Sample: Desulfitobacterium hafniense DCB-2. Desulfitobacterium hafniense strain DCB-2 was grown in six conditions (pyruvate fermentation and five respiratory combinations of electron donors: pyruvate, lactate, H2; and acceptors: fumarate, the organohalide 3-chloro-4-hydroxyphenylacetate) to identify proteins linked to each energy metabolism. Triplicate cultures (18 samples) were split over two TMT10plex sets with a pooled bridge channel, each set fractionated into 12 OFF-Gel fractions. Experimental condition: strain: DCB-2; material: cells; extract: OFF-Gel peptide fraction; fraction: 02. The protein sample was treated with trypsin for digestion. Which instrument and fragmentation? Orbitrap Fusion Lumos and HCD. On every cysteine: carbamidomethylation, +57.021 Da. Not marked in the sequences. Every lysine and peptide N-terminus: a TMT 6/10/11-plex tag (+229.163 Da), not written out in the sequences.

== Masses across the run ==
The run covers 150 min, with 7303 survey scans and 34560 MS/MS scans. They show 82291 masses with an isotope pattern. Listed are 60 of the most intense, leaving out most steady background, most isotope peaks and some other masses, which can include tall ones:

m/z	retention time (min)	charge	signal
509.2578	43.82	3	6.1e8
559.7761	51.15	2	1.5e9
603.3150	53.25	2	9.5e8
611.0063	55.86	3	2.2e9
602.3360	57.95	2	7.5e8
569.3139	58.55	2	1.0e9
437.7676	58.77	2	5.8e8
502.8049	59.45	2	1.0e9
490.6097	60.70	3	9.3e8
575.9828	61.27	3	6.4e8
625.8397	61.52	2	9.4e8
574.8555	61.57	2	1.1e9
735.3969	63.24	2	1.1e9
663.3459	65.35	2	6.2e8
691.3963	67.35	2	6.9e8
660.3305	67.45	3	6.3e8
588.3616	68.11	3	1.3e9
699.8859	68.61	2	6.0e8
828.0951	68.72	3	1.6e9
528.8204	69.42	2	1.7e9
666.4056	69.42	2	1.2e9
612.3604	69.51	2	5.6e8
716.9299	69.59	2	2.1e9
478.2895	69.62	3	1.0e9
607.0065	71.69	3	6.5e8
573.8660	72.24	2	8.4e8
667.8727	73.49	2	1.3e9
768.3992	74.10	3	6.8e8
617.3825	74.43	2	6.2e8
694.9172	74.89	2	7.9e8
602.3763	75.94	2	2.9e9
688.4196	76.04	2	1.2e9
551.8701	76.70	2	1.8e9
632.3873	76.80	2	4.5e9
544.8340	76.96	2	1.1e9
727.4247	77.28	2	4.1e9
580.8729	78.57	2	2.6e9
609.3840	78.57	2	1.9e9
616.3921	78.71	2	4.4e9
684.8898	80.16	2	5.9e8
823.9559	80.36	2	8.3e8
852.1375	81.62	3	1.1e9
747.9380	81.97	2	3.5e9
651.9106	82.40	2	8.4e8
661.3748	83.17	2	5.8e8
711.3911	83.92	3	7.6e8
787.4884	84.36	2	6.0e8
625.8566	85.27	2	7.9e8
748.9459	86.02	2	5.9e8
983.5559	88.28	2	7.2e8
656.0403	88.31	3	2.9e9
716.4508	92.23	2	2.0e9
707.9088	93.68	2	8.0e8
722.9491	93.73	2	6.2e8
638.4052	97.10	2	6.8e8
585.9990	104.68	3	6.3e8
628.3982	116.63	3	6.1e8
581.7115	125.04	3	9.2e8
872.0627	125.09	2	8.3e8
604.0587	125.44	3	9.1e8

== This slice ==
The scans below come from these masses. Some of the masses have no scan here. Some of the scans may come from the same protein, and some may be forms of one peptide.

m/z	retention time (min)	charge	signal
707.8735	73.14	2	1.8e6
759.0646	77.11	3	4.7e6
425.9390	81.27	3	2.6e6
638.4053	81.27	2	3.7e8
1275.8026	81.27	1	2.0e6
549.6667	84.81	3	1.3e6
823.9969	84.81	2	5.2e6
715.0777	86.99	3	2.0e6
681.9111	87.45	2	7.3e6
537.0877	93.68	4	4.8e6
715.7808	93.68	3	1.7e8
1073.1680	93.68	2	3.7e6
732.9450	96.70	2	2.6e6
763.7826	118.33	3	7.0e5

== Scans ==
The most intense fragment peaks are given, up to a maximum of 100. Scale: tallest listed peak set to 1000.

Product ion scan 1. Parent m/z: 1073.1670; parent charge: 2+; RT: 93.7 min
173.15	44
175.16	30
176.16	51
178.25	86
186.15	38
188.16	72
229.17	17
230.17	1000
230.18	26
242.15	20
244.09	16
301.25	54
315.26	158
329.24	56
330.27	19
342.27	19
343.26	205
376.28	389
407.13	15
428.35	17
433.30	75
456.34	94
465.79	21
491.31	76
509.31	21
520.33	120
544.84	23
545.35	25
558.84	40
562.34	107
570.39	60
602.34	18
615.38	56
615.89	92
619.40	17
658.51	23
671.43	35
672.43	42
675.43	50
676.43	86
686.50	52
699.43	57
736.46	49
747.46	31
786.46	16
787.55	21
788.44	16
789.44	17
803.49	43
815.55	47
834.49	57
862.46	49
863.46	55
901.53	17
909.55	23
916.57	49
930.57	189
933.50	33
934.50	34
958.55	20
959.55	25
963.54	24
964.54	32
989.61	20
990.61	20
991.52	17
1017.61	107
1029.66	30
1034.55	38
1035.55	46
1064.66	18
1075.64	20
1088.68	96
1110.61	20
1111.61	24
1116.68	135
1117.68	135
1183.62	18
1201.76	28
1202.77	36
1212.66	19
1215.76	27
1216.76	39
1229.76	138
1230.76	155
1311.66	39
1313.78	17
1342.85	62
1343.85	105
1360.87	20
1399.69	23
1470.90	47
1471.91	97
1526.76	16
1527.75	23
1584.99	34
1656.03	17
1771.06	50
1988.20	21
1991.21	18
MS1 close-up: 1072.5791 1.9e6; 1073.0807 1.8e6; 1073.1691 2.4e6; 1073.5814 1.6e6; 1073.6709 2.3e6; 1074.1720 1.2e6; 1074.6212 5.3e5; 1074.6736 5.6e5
Peaks accounted for:
  376.28 y1
  491.31 y2
  562.34 y3
  675.43 y4
  803.49 y5
  916.57 y6
  1029.66 y7
  1215.76 y9
  329.24 b1
  686.50 b2
  815.55 b3
  930.57 b4
  1017.61 b5
  1116.68 b6
  558.84 b6^2
  1229.76 b7
  615.38 b7^2
  1342.85 b8
  1470.90 b9
  786.46 y5-17
  301.25 a1
  658.51 a2
  787.55 a3
  989.61 a5
  1088.68 a6
  1201.76 a7
  1064.66 p-17^2
  602.34 int(KED)
  230.17 intact tag
  990.61 a5+i
  1117.68 b6+i
  1202.77 a7+i
  1216.76 y9+i
  1230.76 b7+i
Interpretation: VKEDSVIIQIADK, very high

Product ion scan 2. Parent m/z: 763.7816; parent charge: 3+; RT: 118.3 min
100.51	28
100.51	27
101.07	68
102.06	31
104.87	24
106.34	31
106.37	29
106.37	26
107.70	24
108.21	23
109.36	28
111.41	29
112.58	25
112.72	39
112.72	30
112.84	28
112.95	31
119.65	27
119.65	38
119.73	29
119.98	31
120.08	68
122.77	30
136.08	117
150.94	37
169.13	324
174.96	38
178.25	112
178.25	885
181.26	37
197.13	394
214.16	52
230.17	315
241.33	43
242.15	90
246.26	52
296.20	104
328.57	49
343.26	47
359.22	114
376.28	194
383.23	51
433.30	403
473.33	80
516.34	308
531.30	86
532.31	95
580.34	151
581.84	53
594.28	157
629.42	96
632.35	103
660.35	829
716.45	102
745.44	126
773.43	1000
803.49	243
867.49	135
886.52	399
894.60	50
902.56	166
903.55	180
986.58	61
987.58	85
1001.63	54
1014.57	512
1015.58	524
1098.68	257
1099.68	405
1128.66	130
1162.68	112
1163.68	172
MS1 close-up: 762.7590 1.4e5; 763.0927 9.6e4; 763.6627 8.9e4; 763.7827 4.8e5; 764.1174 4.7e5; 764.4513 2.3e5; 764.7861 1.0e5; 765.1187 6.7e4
Peaks accounted for:
  376.28 y1
  433.30 y2
  580.34 y3
  867.49 y6
  1162.68 y9
  581.84 y9^2
  359.22 b1
  531.30 b3
  660.35 b4
  773.43 b5
  886.52 b6
  1014.57 b7
  516.34 y3-64
  629.42 y4-64
  716.45 y5-64
  803.49 y6-64
  902.56 y7-64
  1001.63 y8-64
  1098.68 y9-64
  632.35 a4
  745.44 a5
  986.58 a7
  296.20 int(PVV)
  383.23 int(PVVS)
  101.07 imm Q
  102.06 imm E
  230.17 intact tag
  1015.58 b7+i
Interpretation: ETAELLQIPVVSSLM(ox)GK, very high

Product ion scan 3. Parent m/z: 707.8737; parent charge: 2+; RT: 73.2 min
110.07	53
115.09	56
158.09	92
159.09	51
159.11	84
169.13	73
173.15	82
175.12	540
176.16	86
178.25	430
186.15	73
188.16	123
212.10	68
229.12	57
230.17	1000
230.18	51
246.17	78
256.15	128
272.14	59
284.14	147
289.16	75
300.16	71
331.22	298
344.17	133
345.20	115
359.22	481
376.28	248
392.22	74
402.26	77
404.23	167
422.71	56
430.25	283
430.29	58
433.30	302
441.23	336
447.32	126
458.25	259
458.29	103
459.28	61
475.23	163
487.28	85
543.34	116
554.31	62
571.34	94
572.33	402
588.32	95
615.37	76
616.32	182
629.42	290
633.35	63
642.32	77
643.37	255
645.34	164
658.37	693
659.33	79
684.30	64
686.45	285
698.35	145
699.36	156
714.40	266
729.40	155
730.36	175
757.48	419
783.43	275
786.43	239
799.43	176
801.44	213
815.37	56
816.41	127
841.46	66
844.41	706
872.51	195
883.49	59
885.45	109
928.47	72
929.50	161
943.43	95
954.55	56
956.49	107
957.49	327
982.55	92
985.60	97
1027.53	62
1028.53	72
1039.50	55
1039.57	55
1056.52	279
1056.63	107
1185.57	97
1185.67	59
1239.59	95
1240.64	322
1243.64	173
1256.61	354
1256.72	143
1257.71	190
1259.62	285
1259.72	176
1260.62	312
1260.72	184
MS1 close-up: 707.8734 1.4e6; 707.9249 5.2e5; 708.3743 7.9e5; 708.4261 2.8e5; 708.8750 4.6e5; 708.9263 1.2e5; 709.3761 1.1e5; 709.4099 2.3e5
Peaks accounted for:
  175.12 y1
  458.25 y3
  571.34 y4
  799.43 y6
  928.47 y7
  1056.52 y8
  359.22 b1
  487.28 b2
  616.32 b3
  730.36 b4
  844.41 b5
  957.49 b6
  1240.64 b8
  158.09 y1-17
  344.17 y2-17
  441.23 y3-17
  554.31 y4-17
  1039.50 y8-17
  331.22 a1
  459.28 a2
  588.32 a3
  816.41 a5
  929.50 a6
  699.36 p-17^2
  159.09 imm W
  230.17 intact tag
Interpretation: EQENNLPWR, very high

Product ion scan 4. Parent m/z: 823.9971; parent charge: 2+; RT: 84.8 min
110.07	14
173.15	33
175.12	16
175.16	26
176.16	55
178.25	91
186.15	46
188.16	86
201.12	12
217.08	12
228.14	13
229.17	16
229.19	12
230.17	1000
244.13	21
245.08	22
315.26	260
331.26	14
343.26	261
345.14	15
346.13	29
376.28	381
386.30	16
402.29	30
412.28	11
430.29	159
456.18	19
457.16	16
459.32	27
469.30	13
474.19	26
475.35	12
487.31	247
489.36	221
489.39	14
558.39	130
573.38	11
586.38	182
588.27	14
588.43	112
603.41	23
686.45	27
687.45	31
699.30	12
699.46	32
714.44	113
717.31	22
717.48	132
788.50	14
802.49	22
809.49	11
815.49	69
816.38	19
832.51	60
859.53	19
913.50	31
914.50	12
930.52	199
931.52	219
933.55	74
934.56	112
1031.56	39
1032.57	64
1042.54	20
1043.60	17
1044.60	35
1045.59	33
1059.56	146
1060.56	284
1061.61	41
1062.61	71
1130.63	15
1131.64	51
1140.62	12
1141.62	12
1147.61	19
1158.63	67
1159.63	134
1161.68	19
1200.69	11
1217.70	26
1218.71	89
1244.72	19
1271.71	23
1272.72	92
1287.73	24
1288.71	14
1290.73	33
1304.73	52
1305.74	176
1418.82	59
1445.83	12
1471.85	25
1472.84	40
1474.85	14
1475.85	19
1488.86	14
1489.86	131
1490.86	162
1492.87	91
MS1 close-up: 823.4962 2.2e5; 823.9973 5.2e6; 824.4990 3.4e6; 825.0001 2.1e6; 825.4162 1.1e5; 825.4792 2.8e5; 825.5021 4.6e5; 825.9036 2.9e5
Peaks accounted for:
  376.28 y1
  489.36 y2
  588.43 y3
  717.48 y4
  832.51 y5
  933.55 y6
  1061.61 y7
  1217.70 y9
  1304.73 y10
  343.26 b1
  430.29 b2
  487.31 b3
  586.38 b4
  714.44 b5
  815.49 b6
  930.52 b7
  1059.56 b8
  1158.63 b9
  1271.71 b10
  699.46 y4-18
  1043.60 y7-18
  1200.69 y9-17
  412.28 b2-18
  469.30 b3-18
  1042.54 b8-17
  1140.62 b9-18
  315.26 a1
  402.29 a2
  459.32 a3
  558.39 a4
  686.45 a5
  1031.56 a8
  1130.63 a9
  217.08 int(TD)
  228.14 int(VQ)
  244.13 int(SGV)
  245.08 int(DE)
  345.14 int(QTD)
  346.13 int(TDE)
  474.19 int(QTDE)
  230.17 intact tag
  931.52 b7+i
  1141.62 b9-18+i
Interpretation: ISGVQTDEVLK, very high

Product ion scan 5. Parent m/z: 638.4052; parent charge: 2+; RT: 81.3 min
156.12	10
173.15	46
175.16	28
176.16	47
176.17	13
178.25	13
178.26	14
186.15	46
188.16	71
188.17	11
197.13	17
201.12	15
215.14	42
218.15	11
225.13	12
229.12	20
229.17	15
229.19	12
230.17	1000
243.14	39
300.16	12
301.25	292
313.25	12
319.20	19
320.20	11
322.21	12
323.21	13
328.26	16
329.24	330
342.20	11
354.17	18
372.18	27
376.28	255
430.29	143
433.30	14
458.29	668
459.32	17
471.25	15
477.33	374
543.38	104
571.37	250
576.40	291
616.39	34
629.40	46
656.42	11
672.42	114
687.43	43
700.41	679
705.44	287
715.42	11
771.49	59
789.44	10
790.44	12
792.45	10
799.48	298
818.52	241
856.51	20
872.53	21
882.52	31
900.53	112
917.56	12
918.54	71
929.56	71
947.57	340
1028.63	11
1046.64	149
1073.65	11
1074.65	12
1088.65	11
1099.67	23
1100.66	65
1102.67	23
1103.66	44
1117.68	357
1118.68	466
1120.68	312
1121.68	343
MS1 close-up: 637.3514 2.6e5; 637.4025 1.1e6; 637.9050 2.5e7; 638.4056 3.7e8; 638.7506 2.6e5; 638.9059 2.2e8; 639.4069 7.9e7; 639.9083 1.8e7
Peaks accounted for:
  376.28 y1
  477.33 y2
  576.40 y3
  705.44 y4
  818.52 y5
  947.57 y6
  329.24 b1
  458.29 b2
  571.37 b3
  700.41 b4
  799.48 b5
  900.53 b6
  459.32 y2-18
  687.43 y4-18
  929.56 y6-18
  882.52 b6-18
  301.25 a1
  430.29 a2
  543.38 a3
  672.42 a4
  771.49 a5
  872.53 a6
  629.40 p-18^2
  201.12 int(VT)
  215.14 int(EI-28)
  225.13 int(EI-18)
  229.12 int(EV)
  243.14 int(EI)
  342.20 int(IEV)
  354.17 int(EIE-18)
  372.18 int(EIE)
  471.25 int(EIEV)
  230.17 intact tag
Interpretation: VEIEVTK, very high

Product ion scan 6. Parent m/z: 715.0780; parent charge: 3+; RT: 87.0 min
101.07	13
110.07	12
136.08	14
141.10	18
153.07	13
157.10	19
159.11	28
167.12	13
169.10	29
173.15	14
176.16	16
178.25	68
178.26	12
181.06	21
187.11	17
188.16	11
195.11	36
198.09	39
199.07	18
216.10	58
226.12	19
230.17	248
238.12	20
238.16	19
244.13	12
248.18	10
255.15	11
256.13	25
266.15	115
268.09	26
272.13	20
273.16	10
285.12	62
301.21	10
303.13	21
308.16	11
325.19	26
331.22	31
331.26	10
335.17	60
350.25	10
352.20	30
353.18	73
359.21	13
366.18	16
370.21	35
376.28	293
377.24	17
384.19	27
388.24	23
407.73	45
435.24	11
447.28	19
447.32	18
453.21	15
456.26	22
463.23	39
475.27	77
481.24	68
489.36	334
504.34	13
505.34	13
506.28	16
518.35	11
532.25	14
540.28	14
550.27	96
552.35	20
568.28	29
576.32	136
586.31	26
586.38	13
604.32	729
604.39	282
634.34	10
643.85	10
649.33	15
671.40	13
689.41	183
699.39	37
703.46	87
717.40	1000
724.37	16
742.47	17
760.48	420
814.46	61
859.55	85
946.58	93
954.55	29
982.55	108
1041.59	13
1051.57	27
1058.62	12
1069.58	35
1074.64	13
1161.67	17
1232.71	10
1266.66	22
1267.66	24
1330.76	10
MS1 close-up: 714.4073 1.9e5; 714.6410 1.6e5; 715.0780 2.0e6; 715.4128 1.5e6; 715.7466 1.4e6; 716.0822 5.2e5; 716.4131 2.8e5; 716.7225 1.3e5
Peaks accounted for:
  376.28 y1
  489.36 y2
  604.39 y3
  703.46 y4
  760.48 y5
  859.55 y6
  946.58 y7
  1074.64 y8
  1161.67 y9
  1232.71 y10
  331.22 b1
  388.24 b2
  475.27 b3
  604.32 b4
  717.40 b5
  814.46 b6
  982.55 b8
  1069.58 b9
  586.38 y3-18
  742.47 y5-18
  586.31 b4-18
  699.39 b5-18
  1051.57 b9-18
  1266.66 b11-18
  447.28 a3
  576.32 a4
  689.41 a5
  954.55 a8
  1041.59 a9
  141.10 int(PA-28)
  157.10 int(VG)
  159.11 int(SV-28)
  167.12 int(PP-28)
  169.10 int(PA)
  187.11 int(SV)
  195.11 int(PP)
  198.09 int(SQ-18)
  216.10 int(SQ)
  226.12 int(SVG-18)
  238.12 int(PAS-18)
  244.13 int(SVG)
  256.13 int(PAS)
  266.15 int(PPA)
  272.13 int(GVD)
  285.12 int(SQS-18)
  303.13 int(SQS)
  353.18 int(PPAS)
  384.19 int(PASQ)
  481.24 int(PPASQ)
  568.28 int(PPASQS)
  101.07 imm Q
  230.17 intact tag
  1267.66 b11-18+i
Interpretation: TGSELPPASQSVGVDLK, very high

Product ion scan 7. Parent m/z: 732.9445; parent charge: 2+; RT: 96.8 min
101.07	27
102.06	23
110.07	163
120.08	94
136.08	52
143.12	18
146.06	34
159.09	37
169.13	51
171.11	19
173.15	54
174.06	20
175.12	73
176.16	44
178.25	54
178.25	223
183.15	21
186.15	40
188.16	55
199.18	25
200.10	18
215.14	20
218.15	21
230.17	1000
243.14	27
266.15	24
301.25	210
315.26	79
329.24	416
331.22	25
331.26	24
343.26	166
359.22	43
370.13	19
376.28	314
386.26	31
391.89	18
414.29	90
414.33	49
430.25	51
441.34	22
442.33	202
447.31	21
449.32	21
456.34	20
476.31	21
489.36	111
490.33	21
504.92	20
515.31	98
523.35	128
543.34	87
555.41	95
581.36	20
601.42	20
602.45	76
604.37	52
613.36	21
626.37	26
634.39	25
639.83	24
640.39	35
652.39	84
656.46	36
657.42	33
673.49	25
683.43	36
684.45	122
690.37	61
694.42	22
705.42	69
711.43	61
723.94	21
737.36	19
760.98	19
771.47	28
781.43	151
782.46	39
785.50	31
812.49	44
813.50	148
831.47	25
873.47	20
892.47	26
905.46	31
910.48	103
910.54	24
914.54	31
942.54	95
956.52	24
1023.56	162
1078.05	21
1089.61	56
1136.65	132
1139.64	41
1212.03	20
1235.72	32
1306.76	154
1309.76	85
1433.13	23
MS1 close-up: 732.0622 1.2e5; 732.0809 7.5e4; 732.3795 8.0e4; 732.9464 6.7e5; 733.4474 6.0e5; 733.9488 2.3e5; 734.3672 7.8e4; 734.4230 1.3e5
Peaks accounted for:
  376.28 y1
  523.35 y2
  652.39 y3
  781.43 y4
  910.48 y5
  1023.56 y6
  1136.65 y7
  329.24 b1
  442.33 b2
  555.41 b3
  684.45 b4
  813.50 b5
  942.54 b6
  1089.61 b7
  634.39 y3-18
  892.47 y5-18
  301.25 a1
  414.33 a2
  656.46 a4
  785.50 a5
  914.54 a6
  723.94 p-18^2
  102.06 imm E
  120.08 imm F
  230.17 intact tag
Interpretation: VILEEEFK, very high

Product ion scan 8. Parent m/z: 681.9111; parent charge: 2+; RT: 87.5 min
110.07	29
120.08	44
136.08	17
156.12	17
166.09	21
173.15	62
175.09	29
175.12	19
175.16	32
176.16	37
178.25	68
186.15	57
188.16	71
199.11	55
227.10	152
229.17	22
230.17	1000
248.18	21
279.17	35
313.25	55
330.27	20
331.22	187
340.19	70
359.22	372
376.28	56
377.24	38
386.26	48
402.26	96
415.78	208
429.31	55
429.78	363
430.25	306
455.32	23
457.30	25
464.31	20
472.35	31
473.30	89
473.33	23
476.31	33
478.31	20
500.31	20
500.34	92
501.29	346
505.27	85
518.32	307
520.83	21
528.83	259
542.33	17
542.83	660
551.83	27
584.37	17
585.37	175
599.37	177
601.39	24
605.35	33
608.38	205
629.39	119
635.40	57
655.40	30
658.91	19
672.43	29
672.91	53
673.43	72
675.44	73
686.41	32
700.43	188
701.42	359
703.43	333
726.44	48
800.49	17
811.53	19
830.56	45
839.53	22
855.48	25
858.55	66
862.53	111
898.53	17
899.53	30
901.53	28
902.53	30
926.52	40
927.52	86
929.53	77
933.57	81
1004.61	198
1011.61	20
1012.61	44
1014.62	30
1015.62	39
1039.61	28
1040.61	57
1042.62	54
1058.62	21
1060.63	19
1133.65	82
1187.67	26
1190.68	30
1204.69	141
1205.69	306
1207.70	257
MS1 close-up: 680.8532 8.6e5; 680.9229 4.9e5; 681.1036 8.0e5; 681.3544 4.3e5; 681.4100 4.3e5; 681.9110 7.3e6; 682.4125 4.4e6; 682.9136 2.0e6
Peaks accounted for:
  166.09 y1
  279.17 y2
  505.27 y4
  862.53 y5
  933.57 y6
  1004.61 y7
  359.22 b1
  430.25 b2
  501.29 b3
  858.55 b4
  429.78 b4^2
  478.31 b5^2
  542.83 b6^2
  599.37 b7^2
  331.22 a1
  402.26 a2
  473.30 a3
  830.56 a4
  672.91 p-18^2
  340.19 int(PEL)
  500.34 int(AAK)
  584.37 int(KPE)
  655.40 int(AKPE)
  120.08 imm F
  230.17 intact tag
Interpretation: EAAKPELF, very high

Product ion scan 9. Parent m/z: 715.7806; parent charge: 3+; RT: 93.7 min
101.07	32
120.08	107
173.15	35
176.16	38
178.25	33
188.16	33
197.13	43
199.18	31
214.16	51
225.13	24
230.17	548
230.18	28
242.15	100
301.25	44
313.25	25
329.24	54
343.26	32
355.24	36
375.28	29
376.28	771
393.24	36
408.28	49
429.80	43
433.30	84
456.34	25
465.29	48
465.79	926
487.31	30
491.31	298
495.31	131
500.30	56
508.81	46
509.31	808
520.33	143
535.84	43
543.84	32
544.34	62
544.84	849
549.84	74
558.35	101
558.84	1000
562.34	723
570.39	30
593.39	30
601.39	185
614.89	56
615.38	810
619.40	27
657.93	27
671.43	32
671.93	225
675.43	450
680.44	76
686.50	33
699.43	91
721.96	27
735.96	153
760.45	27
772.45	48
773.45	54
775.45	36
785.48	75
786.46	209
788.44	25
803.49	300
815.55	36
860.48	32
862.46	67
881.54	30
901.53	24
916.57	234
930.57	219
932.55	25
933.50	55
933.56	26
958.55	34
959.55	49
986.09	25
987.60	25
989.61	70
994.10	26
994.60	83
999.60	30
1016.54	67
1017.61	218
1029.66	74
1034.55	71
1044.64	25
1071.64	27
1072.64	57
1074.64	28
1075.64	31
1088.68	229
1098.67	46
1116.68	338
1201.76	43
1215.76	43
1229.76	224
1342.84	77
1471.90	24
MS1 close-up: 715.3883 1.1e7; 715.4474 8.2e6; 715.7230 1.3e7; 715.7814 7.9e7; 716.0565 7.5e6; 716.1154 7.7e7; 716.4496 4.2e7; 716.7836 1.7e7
The same neutral mass as scan 1, at another charge and at about the same time. The peaks in common include scan 1's y1, y2, y3, y4, y5, y6, y7 and y9.
Peaks accounted for:
  376.28 y1
  491.31 y2
  562.34 y3
  675.43 y4
  803.49 y5
  916.57 y6
  1029.66 y7
  1215.76 y9
  329.24 b1
  686.50 b2
  815.55 b3
  408.28 b3^2
  930.57 b4
  465.79 b4^2
  1017.61 b5
  509.31 b5^2
  1116.68 b6
  558.84 b6^2
  1229.76 b7
  615.38 b7^2
  1342.84 b8
  671.93 b8^2
  735.96 b9^2
  785.48 y5-18
  786.46 y5-17
  393.24 y5-18^2
  999.60 b5-18
  500.30 b5-18^2
  1098.67 b6-18
  549.84 b6-18^2
  301.25 a1
  989.61 a5
  1088.68 a6
  1201.76 a7
  214.16 int(IQ-28)
  242.15 int(IQ)
  355.24 int(IIQ)
  487.31 int(KE)
  101.07 imm Q
  230.17 intact tag
Interpretation: VKEDSVIIQIADK, very high

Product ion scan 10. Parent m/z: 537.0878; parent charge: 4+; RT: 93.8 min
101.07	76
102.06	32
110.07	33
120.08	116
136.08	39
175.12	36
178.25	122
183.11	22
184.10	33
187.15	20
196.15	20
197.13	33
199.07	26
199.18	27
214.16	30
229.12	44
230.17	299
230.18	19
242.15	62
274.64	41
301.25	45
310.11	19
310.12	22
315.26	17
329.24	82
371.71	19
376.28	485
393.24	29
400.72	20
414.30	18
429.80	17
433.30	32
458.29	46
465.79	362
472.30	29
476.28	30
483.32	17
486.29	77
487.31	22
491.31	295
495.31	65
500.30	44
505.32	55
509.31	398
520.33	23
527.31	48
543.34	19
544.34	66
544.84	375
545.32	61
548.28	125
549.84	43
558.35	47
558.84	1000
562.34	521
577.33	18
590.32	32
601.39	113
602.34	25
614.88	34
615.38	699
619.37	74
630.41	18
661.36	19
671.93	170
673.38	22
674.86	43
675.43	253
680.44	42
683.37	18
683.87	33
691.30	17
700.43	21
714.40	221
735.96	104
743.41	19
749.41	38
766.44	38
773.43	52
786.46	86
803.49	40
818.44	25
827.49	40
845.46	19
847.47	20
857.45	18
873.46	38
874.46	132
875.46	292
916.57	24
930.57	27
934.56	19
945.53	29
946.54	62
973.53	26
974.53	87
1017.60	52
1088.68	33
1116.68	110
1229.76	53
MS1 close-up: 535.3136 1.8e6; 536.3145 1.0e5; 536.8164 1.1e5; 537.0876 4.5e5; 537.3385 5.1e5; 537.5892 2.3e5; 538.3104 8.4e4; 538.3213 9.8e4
The same neutral mass as scan 9, at another charge and at about the same time. Shared peaks include that scan's b8^2, b9^2, y1, y2, y3, y4, y5 and y6.
Peaks accounted for:
  376.28 y1
  491.31 y2
  562.34 y3
  675.43 y4
  803.49 y5
  916.57 y6
  329.24 b1
  930.57 b4
  465.79 b4^2
  1017.60 b5
  509.31 b5^2
  1116.68 b6
  558.84 b6^2
  1229.76 b7
  615.38 b7^2
  671.93 b8^2
  735.96 b9^2
  544.34 y3-18
  545.32 y3-17
  786.46 y5-17
  393.24 y5-18^2
  500.30 b5-18^2
  549.84 b6-18^2
  301.25 a1
  1088.68 a6
  214.16 int(IQ-28)
  242.15 int(IQ)
  487.31 int(KE)
  602.34 int(KED)
  101.07 imm Q
  102.06 imm E
  230.17 intact tag
Interpretation: VKEDSVIIQIADK, very high

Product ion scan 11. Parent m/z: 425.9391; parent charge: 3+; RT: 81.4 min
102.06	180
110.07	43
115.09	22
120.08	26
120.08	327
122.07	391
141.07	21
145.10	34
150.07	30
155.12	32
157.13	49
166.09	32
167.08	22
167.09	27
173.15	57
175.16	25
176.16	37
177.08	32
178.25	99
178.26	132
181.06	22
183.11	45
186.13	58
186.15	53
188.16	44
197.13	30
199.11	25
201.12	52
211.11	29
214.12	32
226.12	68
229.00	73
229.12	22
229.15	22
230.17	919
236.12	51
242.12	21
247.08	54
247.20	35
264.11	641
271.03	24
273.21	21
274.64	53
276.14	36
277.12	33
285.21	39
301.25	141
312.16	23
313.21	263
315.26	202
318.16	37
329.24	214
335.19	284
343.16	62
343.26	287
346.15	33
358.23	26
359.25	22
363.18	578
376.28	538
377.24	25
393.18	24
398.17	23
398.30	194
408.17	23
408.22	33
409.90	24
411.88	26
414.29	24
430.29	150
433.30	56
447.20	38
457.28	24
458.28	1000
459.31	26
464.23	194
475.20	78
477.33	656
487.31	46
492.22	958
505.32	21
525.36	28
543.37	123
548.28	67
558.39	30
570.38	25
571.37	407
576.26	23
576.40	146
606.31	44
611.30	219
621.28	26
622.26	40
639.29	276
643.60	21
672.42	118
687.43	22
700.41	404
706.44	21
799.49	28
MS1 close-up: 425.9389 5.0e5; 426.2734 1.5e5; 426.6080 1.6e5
Same neutral mass as scan 5, in a different charge state and at about the same time. Shared peaks include that scan's b1, b2, b3, b4, b5, y1, y2 and y3.
Peaks accounted for:
  376.28 y1
  477.33 y2
  576.40 y3
  329.24 b1
  458.28 b2
  571.37 b3
  700.41 b4
  799.49 b5
  359.25 y1-17
  459.31 y2-18
  558.39 y3-18
  687.43 y4-18
  301.25 a1
  430.29 a2
  543.37 a3
  672.42 a4
  102.06 imm E
  230.17 intact tag
Interpretation: VEIEVTK, very high

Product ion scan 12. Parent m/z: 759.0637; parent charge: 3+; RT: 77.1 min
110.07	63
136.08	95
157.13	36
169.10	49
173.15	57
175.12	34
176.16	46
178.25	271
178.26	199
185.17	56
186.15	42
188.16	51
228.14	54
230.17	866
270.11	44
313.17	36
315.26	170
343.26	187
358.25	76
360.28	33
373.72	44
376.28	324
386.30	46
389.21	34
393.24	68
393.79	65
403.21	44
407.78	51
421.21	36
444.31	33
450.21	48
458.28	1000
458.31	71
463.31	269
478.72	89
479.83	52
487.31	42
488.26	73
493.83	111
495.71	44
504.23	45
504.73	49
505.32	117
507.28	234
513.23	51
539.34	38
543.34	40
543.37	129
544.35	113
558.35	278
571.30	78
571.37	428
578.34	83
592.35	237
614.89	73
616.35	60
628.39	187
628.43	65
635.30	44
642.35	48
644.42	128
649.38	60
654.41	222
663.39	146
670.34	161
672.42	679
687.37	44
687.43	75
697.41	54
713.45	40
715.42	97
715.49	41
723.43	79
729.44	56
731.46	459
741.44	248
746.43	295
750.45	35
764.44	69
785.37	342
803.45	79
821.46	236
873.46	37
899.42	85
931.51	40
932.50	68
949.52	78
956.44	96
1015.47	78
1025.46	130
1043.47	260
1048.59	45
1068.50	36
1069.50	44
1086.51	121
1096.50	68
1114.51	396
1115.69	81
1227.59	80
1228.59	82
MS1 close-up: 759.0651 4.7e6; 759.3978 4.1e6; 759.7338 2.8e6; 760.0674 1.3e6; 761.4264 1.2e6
Peaks accounted for:
  376.28 y1
  505.32 y2
  592.35 y3
  663.39 y4
  764.44 y5
  821.46 y6
  949.52 y7
  1048.59 y8
  393.24 b1
  507.28 b2
  670.34 b3
  785.37 b4
  899.42 b5
  956.44 b6
  1043.47 b7
  1114.51 b8
  1227.59 b9
  487.31 y2-18
  746.43 y5-18
  373.72 y5-18^2
  803.45 y6-18
  931.51 y7-18
  932.50 y7-17
  1025.46 b7-18
  1096.50 b8-18
  642.35 a3
  1015.47 a7
  1086.51 a8
  136.08 imm Y
  230.17 intact tag
  1228.59 b9+i
Interpretation: YNYDNGSAIVQGTASEK, very high

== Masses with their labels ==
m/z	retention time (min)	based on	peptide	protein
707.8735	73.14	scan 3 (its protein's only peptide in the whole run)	EQENNLPWR	Hemolysin A (B8FQ44) (rests on one peptide)
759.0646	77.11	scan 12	YNYDNGSAIVQGTASEK	S-layer domain protein (B8FU09)
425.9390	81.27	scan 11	VEIEVTK	Preprotein translocase, YajC subunit (B8FQV1)
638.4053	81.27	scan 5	VEIEVTK	Preprotein translocase, YajC subunit (B8FQV1)
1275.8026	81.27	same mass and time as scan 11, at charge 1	VEIEVTK	Preprotein translocase, YajC subunit (B8FQV1)
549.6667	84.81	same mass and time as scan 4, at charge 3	ISGVQTDEVLK	S-layer domain protein (B8FU09)
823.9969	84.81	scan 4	ISGVQTDEVLK	S-layer domain protein (B8FU09)
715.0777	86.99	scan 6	TGSELPPASQSVGVDLK	S-layer domain protein (B8FU09)
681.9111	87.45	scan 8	EAAKPELF	Uncharacterized protein (B8G0P6)
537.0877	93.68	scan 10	VKEDSVIIQIADK	Preprotein translocase, YajC subunit (B8FQV1)
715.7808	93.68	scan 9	VKEDSVIIQIADK	Preprotein translocase, YajC subunit (B8FQV1)
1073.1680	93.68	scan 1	VKEDSVIIQIADK	Preprotein translocase, YajC subunit (B8FQV1)
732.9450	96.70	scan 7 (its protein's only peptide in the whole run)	VILEEEFK	Uncharacterized protein (B8G1B0) (rests on one peptide)
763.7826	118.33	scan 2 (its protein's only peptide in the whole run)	ETAELLQIPVVSSLM(ox)GK	Acetolactate synthase (B8G118) (rests on one peptide)

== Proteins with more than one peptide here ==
- Scans 1, 5, 9, 10 and 11: 2 peptides of Preprotein translocase, YajC subunit (Dhaf_3621, B8FQV1). These scans cover residues 60-79 of its 118 residues.
- Scans 4, 6 and 12: 3 peptides of S-layer domain protein (Dhaf_0491, B8FU09). These scans cover residues 248-281 and 298-308 of its 857 residues.